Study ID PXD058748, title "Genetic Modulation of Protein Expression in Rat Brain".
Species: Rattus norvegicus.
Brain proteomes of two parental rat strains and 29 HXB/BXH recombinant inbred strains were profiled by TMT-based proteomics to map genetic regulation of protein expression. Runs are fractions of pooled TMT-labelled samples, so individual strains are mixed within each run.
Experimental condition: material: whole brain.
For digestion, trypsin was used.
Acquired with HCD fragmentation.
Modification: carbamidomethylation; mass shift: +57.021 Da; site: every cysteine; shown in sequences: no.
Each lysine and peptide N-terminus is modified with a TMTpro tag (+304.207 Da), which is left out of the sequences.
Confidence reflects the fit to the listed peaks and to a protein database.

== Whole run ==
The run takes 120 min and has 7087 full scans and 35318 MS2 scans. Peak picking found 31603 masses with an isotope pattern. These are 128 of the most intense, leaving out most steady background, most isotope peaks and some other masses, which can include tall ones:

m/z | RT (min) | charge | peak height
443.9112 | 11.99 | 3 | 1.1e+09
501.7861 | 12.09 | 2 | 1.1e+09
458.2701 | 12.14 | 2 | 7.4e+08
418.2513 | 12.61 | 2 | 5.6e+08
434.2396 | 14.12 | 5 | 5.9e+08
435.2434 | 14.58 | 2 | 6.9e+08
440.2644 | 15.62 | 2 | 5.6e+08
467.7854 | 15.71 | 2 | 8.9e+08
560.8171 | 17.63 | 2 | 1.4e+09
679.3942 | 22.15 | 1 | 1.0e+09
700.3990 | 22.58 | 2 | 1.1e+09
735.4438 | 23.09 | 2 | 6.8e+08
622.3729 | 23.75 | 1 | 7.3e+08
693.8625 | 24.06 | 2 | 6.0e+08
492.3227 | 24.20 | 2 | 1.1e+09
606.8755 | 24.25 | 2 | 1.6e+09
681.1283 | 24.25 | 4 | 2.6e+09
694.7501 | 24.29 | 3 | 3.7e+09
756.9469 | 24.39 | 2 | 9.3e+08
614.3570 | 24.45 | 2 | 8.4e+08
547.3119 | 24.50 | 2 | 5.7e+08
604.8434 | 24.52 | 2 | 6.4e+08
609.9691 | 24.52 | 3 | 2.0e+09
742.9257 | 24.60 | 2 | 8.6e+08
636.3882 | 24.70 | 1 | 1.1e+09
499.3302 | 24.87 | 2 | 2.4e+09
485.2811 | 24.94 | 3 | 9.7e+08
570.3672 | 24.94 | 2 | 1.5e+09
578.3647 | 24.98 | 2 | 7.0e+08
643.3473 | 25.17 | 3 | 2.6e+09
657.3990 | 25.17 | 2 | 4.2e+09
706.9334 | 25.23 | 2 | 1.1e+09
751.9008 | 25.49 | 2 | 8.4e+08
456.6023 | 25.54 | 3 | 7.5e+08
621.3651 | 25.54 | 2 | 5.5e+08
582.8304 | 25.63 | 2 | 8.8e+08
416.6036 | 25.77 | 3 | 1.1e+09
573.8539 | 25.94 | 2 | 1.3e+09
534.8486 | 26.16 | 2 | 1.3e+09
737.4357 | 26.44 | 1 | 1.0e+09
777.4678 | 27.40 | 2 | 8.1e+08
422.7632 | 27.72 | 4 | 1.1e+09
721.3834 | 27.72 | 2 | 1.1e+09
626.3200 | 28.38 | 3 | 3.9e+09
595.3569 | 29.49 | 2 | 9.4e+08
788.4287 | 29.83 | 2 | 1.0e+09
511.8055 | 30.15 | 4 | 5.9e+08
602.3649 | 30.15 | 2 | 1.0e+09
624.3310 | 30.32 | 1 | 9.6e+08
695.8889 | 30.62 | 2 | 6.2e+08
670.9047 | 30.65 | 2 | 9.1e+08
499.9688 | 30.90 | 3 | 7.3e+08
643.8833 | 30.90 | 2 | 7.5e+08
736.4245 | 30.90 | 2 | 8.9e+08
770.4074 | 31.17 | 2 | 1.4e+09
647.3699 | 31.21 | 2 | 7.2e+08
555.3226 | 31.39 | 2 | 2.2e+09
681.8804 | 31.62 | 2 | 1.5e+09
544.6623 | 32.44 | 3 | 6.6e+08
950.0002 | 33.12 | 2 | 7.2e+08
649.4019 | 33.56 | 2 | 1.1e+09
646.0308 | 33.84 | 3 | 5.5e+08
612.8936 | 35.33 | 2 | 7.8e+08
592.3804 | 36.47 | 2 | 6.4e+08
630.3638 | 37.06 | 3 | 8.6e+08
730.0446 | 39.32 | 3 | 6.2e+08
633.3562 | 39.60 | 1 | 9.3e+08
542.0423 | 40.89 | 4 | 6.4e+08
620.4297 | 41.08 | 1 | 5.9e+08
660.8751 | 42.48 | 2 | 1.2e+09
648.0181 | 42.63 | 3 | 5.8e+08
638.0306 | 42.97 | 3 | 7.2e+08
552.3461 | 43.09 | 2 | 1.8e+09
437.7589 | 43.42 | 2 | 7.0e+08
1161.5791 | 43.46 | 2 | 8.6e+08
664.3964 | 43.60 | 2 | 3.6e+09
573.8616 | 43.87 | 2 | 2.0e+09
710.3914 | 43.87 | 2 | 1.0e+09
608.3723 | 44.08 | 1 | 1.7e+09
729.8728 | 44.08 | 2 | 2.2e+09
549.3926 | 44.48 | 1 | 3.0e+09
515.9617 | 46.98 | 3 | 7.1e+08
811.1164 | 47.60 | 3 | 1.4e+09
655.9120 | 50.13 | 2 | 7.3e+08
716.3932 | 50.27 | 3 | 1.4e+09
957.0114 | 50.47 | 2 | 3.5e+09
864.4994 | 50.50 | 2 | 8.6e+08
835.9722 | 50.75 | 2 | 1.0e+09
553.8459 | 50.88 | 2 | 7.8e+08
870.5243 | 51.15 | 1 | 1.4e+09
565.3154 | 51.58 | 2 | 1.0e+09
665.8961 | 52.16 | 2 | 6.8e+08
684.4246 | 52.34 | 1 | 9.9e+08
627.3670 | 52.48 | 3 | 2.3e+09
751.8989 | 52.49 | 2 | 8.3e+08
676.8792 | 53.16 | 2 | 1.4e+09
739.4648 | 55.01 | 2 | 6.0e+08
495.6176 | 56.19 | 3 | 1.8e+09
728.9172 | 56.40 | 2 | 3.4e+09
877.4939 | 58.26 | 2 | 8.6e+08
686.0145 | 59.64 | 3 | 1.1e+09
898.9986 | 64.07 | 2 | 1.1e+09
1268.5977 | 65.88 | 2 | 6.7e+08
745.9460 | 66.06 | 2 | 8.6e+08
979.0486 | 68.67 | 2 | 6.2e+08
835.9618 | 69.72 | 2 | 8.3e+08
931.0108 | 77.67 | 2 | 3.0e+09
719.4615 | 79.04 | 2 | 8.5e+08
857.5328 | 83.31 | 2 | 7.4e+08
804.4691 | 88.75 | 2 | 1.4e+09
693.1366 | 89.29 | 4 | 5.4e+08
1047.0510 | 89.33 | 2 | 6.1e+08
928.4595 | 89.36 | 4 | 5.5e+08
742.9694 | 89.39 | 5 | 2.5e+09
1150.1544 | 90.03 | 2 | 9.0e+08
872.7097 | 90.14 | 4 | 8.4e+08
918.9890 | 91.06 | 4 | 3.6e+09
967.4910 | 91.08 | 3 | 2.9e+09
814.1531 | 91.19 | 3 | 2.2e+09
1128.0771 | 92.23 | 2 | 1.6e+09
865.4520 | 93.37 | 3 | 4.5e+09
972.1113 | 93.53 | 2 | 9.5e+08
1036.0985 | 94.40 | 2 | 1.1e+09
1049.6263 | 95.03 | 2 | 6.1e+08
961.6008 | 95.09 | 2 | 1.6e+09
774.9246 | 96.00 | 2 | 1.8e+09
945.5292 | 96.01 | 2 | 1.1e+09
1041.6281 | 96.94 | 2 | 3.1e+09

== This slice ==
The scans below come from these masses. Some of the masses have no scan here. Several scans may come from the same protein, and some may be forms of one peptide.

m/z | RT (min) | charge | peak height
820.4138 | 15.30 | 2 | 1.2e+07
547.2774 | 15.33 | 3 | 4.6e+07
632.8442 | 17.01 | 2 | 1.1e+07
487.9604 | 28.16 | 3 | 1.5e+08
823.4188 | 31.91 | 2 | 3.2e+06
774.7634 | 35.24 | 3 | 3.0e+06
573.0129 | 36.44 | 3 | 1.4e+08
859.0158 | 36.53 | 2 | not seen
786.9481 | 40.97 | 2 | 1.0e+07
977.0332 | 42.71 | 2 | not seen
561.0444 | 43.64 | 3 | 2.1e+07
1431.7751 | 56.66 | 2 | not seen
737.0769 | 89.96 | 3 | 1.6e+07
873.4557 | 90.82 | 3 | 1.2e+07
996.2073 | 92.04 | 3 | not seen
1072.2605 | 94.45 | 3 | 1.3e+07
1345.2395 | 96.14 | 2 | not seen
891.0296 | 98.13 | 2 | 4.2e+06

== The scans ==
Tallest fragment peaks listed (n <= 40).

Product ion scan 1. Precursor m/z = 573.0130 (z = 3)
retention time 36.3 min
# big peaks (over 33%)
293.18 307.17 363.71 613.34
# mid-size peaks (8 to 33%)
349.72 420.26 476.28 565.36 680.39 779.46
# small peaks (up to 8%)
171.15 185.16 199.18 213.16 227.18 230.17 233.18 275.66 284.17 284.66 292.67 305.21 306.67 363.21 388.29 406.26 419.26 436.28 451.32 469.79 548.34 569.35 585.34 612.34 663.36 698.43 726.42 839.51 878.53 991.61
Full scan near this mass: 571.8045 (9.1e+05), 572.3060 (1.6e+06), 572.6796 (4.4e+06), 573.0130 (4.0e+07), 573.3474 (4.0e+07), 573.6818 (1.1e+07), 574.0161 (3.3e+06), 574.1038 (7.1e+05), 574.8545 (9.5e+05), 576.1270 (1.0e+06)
ID: NGHIIVVDNK
Probability correct: 0.99
From: Tripartite motif-containing protein 3 (Trim3, O70277) (or a close relative)
Peak assignments: [(307.17, "b3^2"), (363.71, "b4^2"), (613.34, "b3"), (476.28, "b2"), (680.39, "y3"), (565.36, "y2"), (420.26, "b5^2"), (779.46, "y4"), (585.34, "a3"), (451.32, "y1"), (305.21, "cleaved tag"), (878.53, "y5"), (419.26, "b1"), (726.42, "b4"), (185.16, "int IV-CO"), (199.18, "int II-CO"), (991.61, "y6"), (227.18, "int II"), (469.79, "b6^2"), (213.16, "int IV"), (839.51, "b5"), (548.34, "y2-NH3"), (698.43, "a4"), (663.36, "y3-NH3")]

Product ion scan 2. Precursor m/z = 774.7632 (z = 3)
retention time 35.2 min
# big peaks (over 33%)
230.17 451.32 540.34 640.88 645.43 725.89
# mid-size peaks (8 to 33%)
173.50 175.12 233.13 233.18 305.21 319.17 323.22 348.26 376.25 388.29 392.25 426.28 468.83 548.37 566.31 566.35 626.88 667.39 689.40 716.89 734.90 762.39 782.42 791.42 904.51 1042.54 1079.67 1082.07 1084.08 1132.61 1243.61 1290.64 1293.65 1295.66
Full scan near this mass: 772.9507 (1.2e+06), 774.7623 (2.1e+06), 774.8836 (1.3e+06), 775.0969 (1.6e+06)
ID: KNIDSNPYDTDK
Probability correct: 0.99
From: Vesicle-fusing ATPase (Nsf, Q9QUL6)
Peak assignments: [(451.32, "y1"), (540.34, "b4^2"), (640.88, "b6^2"), (305.21, "cleaved tag"), (667.39, "y3"), (1042.54, "y6"), (782.42, "y4"), (426.28, "b2^2"), (566.35, "y2"), (1079.67, "b4"), (689.40, "b7^2"), (1243.61, "y8")]

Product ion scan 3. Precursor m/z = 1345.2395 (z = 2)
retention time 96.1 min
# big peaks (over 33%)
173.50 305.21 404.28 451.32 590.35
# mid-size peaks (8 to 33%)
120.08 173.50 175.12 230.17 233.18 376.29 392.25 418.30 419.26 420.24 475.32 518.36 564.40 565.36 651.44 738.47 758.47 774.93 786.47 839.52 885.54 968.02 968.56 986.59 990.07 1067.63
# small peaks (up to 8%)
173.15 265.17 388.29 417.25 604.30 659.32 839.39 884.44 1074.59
ID: VADPVVTFCETVVETSSLK
Probability correct: 0.99
From: 116 kDa U5 small nuclear ribonucleoprotein component (Eftud2, F1LM66)
Peak assignments: [(590.35, "b3"), (451.32, "y1"), (305.21, "cleaved tag"), (404.28, "b1"), (786.47, "b5"), (885.54, "b6"), (376.29, "a1"), (839.52, "y5"), (564.40, "y2"), (758.47, "a5"), (651.44, "y3"), (475.32, "b2"), (968.56, "y6"), (1067.63, "y7"), (120.08, "F immonium"), (738.47, "y4"), (986.59, "b7")]

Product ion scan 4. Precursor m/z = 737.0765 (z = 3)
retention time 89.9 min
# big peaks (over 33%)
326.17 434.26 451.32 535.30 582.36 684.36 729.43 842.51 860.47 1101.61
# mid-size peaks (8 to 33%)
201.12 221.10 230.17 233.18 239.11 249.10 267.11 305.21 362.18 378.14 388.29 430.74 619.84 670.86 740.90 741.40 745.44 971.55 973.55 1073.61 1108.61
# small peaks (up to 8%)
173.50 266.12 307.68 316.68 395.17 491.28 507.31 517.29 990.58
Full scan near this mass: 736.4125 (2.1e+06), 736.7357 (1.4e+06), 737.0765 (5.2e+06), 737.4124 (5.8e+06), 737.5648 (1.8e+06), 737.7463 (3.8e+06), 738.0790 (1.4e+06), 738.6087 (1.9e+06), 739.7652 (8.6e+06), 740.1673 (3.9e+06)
ID: ETPLDLQHELFMK
Probability correct: 0.99
From: Chitobiosyldiphosphodolichol beta-mannosyltransferase (Alg1, D4A5S6)
Peak assignments: [(860.47, "b5"), (535.30, "b2"), (451.32, "y1"), (582.36, "y2"), (1101.61, "b7"), (729.43, "y3"), (842.51, "y4"), (434.26, "b1"), (684.36, "b9^2"), (326.17, "int PLD"), (973.55, "b6"), (267.11, "int HE"), (305.21, "cleaved tag"), (619.84, "b8^2"), (249.10, "int HE-H2O"), (745.44, "b4"), (971.55, "y5"), (239.11, "int HE-CO"), (741.40, "b10^2 13C"), (1108.61, "y6"), (740.90, "b10^2"), (1073.61, "a7"), (517.29, "b2-H2O"), (266.12, "int QH"), (507.31, "a2"), (395.17, "int QHE")]

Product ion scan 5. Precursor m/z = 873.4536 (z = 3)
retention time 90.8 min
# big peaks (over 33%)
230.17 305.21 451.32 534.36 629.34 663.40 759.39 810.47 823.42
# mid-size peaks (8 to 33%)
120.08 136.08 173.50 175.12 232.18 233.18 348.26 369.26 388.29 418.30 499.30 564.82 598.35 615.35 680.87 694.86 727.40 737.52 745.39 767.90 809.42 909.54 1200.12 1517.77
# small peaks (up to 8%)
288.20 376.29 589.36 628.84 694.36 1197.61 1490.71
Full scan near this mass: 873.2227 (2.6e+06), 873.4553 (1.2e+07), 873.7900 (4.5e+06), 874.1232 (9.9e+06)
ID: KMEMEMEQVFEM[Oxidation]K
Probability correct: 0.99
From: Septin-7 (Septin7, Q9WVC0)
Peak assignments: [(823.42, "b8^2"), (759.39, "b7^2"), (451.32, "y1"), (629.34, "b5^2"), (810.47, "y4-CH4SO"), (534.36, "y2-CH4SO"), (305.21, "cleaved tag"), (663.40, "y3-CH4SO"), (694.86, "b6^2"), (499.30, "b3^2"), (564.82, "b4^2"), (120.08, "F immonium"), (909.54, "y5-CH4SO"), (369.26, "b1^2"), (598.35, "y2"), (727.40, "y3"), (1517.77, "b7"), (737.52, "b1"), (1490.71, "y9")]

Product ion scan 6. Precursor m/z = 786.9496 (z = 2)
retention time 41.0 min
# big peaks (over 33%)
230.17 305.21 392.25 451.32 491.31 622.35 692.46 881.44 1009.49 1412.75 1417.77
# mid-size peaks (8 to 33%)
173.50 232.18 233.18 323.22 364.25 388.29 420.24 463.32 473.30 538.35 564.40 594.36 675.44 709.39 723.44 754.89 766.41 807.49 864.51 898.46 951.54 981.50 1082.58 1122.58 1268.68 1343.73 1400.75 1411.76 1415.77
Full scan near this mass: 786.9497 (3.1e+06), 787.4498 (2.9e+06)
ID: SVMSGDQLK
Probability correct: 0.99
From: GTPase activating protein and VPS9 domains 1 (Gapvd1, A0A8I5Y674)
Peak assignments: [(451.32, "y1"), (881.44, "b6"), (392.25, "b1"), (491.31, "b2"), (1009.49, "b7"), (305.21, "cleaved tag"), (622.35, "b3"), (692.46, "y3"), (564.40, "y2"), (951.54, "y6"), (1122.58, "b8"), (709.39, "b4"), (675.44, "y3-NH3"), (1082.58, "y7"), (463.32, "a2"), (864.51, "y5"), (766.41, "b5"), (364.25, "a1"), (807.49, "y4"), (473.30, "b2-H2O"), (981.50, "a7"), (594.36, "a3")]

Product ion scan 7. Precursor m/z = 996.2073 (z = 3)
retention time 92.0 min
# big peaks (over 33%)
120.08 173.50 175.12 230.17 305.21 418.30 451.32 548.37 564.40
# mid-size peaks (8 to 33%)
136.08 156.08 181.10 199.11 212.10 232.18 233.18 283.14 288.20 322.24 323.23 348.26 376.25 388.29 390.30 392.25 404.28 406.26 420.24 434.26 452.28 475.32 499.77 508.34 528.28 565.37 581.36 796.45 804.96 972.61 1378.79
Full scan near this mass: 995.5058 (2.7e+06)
ID: FISGSMAGATAQTFIYPM[Oxidation]EVLK
Probability correct: 0.60
Other contenders: none of these (confidence 0.40)
From: Mitochondrial adenyl nucleotide antiporter SLC25A24 (Slc25a24, B1WC67), if the peptide is right
Peak assignments: [(451.32, "y1"), (305.21, "cleaved tag"), (564.40, "y2"), (120.08, "F immonium"), (136.08, "Y immonium"), (452.28, "b1"), (565.37, "b2"), (972.61, "y6-CH4SO"), (796.45, "b5")]

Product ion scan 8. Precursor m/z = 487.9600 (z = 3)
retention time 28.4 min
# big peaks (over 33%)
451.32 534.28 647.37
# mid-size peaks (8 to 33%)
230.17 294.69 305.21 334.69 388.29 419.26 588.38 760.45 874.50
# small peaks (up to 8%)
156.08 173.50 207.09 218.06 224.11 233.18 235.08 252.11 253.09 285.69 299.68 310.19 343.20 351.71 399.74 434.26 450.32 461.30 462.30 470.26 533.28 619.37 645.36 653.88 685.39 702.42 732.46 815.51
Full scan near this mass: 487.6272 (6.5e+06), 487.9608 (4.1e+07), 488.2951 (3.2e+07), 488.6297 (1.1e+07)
ID: NDILNHK
Probability correct: 0.99
From: Bleomycin hydrolase (Blmh, P70645)
Peak assignments: [(534.28, "b2"), (451.32, "y1"), (647.37, "b3"), (294.69, "y2^2"), (305.21, "cleaved tag"), (588.38, "y2"), (419.26, "b1"), (760.45, "b4"), (874.50, "b5"), (702.42, "y3"), (343.20, "y3-NH3^2"), (619.37, "a3"), (252.11, "int NH"), (351.71, "y3^2"), (685.39, "y3-NH3"), (399.74, "y4-NH3^2"), (732.46, "a4"), (224.11, "int NH-CO"), (815.51, "y4")]

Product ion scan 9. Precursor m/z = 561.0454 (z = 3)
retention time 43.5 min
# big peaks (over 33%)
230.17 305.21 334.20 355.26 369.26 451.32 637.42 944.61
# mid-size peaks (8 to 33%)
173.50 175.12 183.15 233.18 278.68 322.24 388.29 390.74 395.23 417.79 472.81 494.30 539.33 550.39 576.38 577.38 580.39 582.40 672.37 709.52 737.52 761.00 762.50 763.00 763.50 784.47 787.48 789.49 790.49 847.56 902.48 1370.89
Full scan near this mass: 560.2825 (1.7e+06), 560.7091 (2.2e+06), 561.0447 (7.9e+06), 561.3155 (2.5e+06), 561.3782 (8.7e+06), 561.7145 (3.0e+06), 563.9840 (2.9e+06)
ID: KPLSPVK
Probability correct: 0.90
From: Exonuclease 1 (Exo1, A6JGC0)
Peak assignments: [(944.61, "y6"), (305.21, "cleaved tag"), (369.26, "b1^2"), (451.32, "y1"), (737.52, "b1"), (847.56, "y5"), (472.81, "y6^2"), (550.39, "y2"), (709.52, "a1"), (395.23, "int PLSP"), (417.79, "b2^2"), (494.30, "int PLSPV")]

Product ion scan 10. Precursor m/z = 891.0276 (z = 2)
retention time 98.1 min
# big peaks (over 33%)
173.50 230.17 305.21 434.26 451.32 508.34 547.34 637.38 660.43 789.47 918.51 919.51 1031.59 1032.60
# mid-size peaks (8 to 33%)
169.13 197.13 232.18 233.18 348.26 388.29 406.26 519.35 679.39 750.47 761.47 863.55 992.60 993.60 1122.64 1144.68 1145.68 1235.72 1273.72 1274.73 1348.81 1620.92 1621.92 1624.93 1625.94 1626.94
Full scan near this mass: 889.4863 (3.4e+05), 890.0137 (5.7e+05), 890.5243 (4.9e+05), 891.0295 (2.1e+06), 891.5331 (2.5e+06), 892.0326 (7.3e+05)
ID: ELLEELLEGK
Probability correct: 0.99
From: Cingulin (Cgn, A0ABK0LBY8)
Peak assignments: [(434.26, "b1"), (508.34, "y2"), (547.34, "b2"), (919.51, "b5 13C"), (918.51, "b5"), (451.32, "y1"), (637.38, "y3"), (305.21, "cleaved tag"), (660.43, "b3"), (1031.59, "b6"), (789.47, "b4"), (750.47, "y4"), (406.26, "a1"), (519.35, "a2"), (863.55, "y5"), (1273.72, "b8"), (761.47, "a4"), (1144.68, "b7"), (992.60, "y6")]

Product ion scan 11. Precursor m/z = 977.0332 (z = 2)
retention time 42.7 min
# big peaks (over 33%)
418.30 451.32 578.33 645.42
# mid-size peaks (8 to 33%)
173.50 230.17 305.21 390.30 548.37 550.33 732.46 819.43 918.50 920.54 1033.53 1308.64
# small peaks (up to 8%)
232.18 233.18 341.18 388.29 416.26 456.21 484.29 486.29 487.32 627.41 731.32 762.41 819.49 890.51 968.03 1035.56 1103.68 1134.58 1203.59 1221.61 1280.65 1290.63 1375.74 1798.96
ID: LCPSGVDTSSPPK
Probability correct: 0.99
From: Kinase non-catalytic C-lobe domain-containing protein 1 (Kndc1, D4A8Q2)
Peak assignments: [(645.42, "y3"), (418.30, "b1"), (451.32, "y1"), (578.33, "b2"), (548.37, "y2"), (305.21, "cleaved tag"), (1033.53, "b7"), (390.30, "a1"), (732.46, "y4"), (550.33, "a2"), (1308.64, "b10"), (819.43, "b5"), (920.54, "y6"), (918.50, "b6"), (1290.63, "b10-H2O"), (762.41, "b4"), (456.21, "int PSGVD"), (819.49, "y5"), (1221.61, "b9"), (1035.56, "y7"), (1375.74, "y11"), (890.51, "a6"), (627.41, "y3-H2O"), (1280.65, "a10"), (1134.58, "b8"), (1203.59, "b9-H2O"), (968.03, "prec-H2O^2"), (341.18, "int PSGV")]

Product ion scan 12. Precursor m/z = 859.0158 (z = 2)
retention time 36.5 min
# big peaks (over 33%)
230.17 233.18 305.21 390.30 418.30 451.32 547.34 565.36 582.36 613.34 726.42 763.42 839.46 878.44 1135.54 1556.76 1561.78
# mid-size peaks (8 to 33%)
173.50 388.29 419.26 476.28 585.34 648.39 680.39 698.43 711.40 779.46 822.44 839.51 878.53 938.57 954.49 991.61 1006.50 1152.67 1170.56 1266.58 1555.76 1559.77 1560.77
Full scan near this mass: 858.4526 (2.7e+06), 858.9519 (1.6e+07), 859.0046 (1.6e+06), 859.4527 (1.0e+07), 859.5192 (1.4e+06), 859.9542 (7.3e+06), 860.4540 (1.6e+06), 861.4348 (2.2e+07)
The same neutral mass as scan 1, at another charge and at about the same time. Shared peaks include that scan's b4, b5, y1, y2, y3, y4, y5 and y6.
ID: NGHIIVVDNK
Probability correct: 0.99
From: Tripartite motif-containing protein 3 (Trim3, O70277) (or a close relative)
Peak assignments: [(451.32, "y1"), (305.21, "cleaved tag"), (613.34, "b3"), (726.42, "b4"), (565.36, "y2"), (839.51, "b5"), (938.57, "b6"), (779.46, "y4"), (878.53, "y5"), (680.39, "y3"), (585.34, "a3"), (419.26, "b1"), (1152.67, "b8"), (698.43, "a4"), (476.28, "b2"), (991.61, "y6")]
Probably co-isolated: LETDDQEMK (2+, m/z 858.95): b2 547.34, y2 582.36, b3 648.39, y3 711.40, b4 763.42, y4 839.46, b5 878.44, y5 954.49, b6 1006.50, b7 1135.54, y7 1170.56, b8 1266.58

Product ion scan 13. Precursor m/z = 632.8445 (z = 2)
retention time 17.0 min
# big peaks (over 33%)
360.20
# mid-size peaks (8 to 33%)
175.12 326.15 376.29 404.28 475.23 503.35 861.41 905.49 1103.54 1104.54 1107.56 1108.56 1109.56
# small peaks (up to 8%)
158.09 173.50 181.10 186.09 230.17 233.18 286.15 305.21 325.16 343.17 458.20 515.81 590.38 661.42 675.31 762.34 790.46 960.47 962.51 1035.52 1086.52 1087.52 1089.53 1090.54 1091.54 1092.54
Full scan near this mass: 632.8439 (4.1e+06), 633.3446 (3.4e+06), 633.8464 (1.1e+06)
ID: VVSAEDGQR
Probability correct: 0.99
From: GTP-binding protein Rab-3D (Rab3d, Q63942)
Peak assignments: [(360.20, "y3"), (175.12, "y1"), (404.28, "b1"), (475.23, "y4"), (503.35, "b2"), (376.29, "a1"), (905.49, "b6"), (861.41, "y8"), (305.21, "cleaved tag"), (661.42, "b4"), (590.38, "b3"), (762.34, "y7"), (790.46, "b5"), (158.09, "y1-NH3"), (343.17, "y3-NH3"), (458.20, "y4-NH3"), (186.09, "int GQ"), (286.15, "y2-NH3"), (675.31, "y6"), (962.51, "b7")]

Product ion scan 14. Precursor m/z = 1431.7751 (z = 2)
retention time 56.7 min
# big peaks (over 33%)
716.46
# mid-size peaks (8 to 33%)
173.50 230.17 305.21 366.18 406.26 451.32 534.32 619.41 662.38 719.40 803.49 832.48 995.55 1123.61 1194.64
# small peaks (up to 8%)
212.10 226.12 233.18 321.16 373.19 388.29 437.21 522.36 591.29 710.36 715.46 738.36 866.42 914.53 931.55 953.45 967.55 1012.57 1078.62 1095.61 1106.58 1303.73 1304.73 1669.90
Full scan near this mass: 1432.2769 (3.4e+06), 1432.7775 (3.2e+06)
ID: TQQGLYQAPGPNPQFQSPPAK
Probability correct: 0.99
From: Breast cancer anti-estrogen resistance protein 1 (Bcar1, Q63767)
Peak assignments: [(716.46, "y4"), (1123.61, "b7"), (619.41, "y3"), (832.48, "b5"), (803.49, "y5"), (451.32, "y1"), (1194.64, "b8"), (719.40, "b4"), (662.38, "b3"), (995.55, "b6"), (366.18, "int PGPN"), (406.26, "b1"), (534.32, "b2"), (305.21, "cleaved tag"), (522.36, "y2"), (1078.62, "y7"), (226.12, "int PQ"), (1304.73, "y9 13C"), (967.55, "a6"), (591.29, "int PGPNPQ"), (914.53, "y6-NH3"), (1303.73, "y9"), (437.21, "int PNPQ"), (373.19, "int PQF"), (1095.61, "a7"), (212.10, "int PN"), (931.55, "y6"), (1106.58, "b7-NH3")]

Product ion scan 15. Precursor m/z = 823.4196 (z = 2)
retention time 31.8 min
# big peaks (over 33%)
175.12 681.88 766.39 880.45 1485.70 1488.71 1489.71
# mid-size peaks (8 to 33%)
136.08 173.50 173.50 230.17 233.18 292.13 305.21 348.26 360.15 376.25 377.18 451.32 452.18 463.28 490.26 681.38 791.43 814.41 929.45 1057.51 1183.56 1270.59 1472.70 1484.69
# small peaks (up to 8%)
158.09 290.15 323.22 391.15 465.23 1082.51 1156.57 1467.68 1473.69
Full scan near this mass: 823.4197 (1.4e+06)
ID: ASTSDYQVISDR
Probability correct: 0.99
From: Nucleoporin NUP35 (Nup35, Q68FY1)
Peak assignments: [(880.45, "y7"), (175.12, "y1"), (766.39, "b5"), (305.21, "cleaved tag"), (1057.51, "b7"), (376.25, "b1"), (136.08, "Y immonium"), (348.26, "a1"), (490.26, "y4"), (1270.59, "y11"), (929.45, "b6"), (377.18, "y3"), (463.28, "b2"), (292.13, "int YQ"), (360.15, "y3-NH3"), (814.41, "prec-H2O^2"), (1183.56, "y10"), (391.15, "int STSD"), (1082.51, "y9"), (290.15, "y2"), (158.09, "y1-NH3"), (1156.57, "b8")]

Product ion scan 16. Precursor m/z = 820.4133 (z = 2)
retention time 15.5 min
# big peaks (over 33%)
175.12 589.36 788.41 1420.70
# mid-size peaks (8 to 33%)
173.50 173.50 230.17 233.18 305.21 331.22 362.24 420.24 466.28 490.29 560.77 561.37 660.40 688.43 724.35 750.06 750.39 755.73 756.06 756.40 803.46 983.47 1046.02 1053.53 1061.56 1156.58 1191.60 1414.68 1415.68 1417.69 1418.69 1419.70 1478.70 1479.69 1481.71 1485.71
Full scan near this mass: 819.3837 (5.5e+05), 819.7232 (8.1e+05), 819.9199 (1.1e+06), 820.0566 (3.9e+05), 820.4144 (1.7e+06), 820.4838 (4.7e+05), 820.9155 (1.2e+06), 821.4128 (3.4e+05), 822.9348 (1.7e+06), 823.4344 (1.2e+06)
ID: DYQSGQHVM[Oxidation]VR
Probability correct: 0.90
From: Vesicle-fusing ATPase (Nsf, Q9QUL6)
Peak assignments: [(788.41, "prec-CH4SO^2"), (175.12, "y1"), (420.24, "b1"), (1156.58, "y10-CH4SO"), (724.35, "b10-H2O^2"), (983.47, "b6"), (560.77, "b7^2"), (305.21, "cleaved tag")]

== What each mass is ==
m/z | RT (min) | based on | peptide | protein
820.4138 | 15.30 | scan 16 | DYQSGQHVM[Oxidation]VR | Nsf
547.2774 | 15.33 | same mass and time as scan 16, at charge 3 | DYQSGQHVM[Oxidation]VR | Nsf
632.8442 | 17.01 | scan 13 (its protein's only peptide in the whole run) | VVSAEDGQR | Rab3d (rests on one peptide)
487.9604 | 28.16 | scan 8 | NDILNHK | Blmh
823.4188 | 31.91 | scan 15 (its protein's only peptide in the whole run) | ASTSDYQVISDR | Nup35 (rests on one peptide)
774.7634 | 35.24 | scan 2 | KNIDSNPYDTDK | Nsf
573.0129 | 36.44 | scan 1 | NGHIIVVDNK | Trim3 (or a close relative)
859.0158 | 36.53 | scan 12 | NGHIIVVDNK | Trim3 (or a close relative)
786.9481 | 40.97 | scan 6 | SVMSGDQLK | Gapvd1
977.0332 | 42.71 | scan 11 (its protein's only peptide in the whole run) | LCPSGVDTSSPPK | Kndc1 (rests on one peptide)
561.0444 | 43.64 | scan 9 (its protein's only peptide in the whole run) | KPLSPVK | Exo1 (rests on one peptide)
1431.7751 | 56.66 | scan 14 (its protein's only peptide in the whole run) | TQQGLYQAPGPNPQFQSPPAK | Bcar1 (rests on one peptide)
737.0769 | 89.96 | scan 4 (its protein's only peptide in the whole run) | ETPLDLQHELFMK | Alg1 (rests on one peptide)
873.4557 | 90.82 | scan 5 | KMEMEMEQVFEM[Oxidation]K | Septin7
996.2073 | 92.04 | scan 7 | FISGSMAGATAQTFIYPM[Oxidation]EVLK (uncertain) | Slc25a24, if the peptide is right
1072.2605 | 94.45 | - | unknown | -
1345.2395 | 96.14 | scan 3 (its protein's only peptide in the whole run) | VADPVVTFCETVVETSSLK | Eftud2 (rests on one peptide)
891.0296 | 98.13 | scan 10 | ELLEELLEGK | Cgn

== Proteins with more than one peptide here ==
- Scans 2 and 16: 2 peptides of Vesicle-fusing ATPase (Nsf, Q9QUL6). These scans cover residues 28-38 and 105-116 of its 744 residues.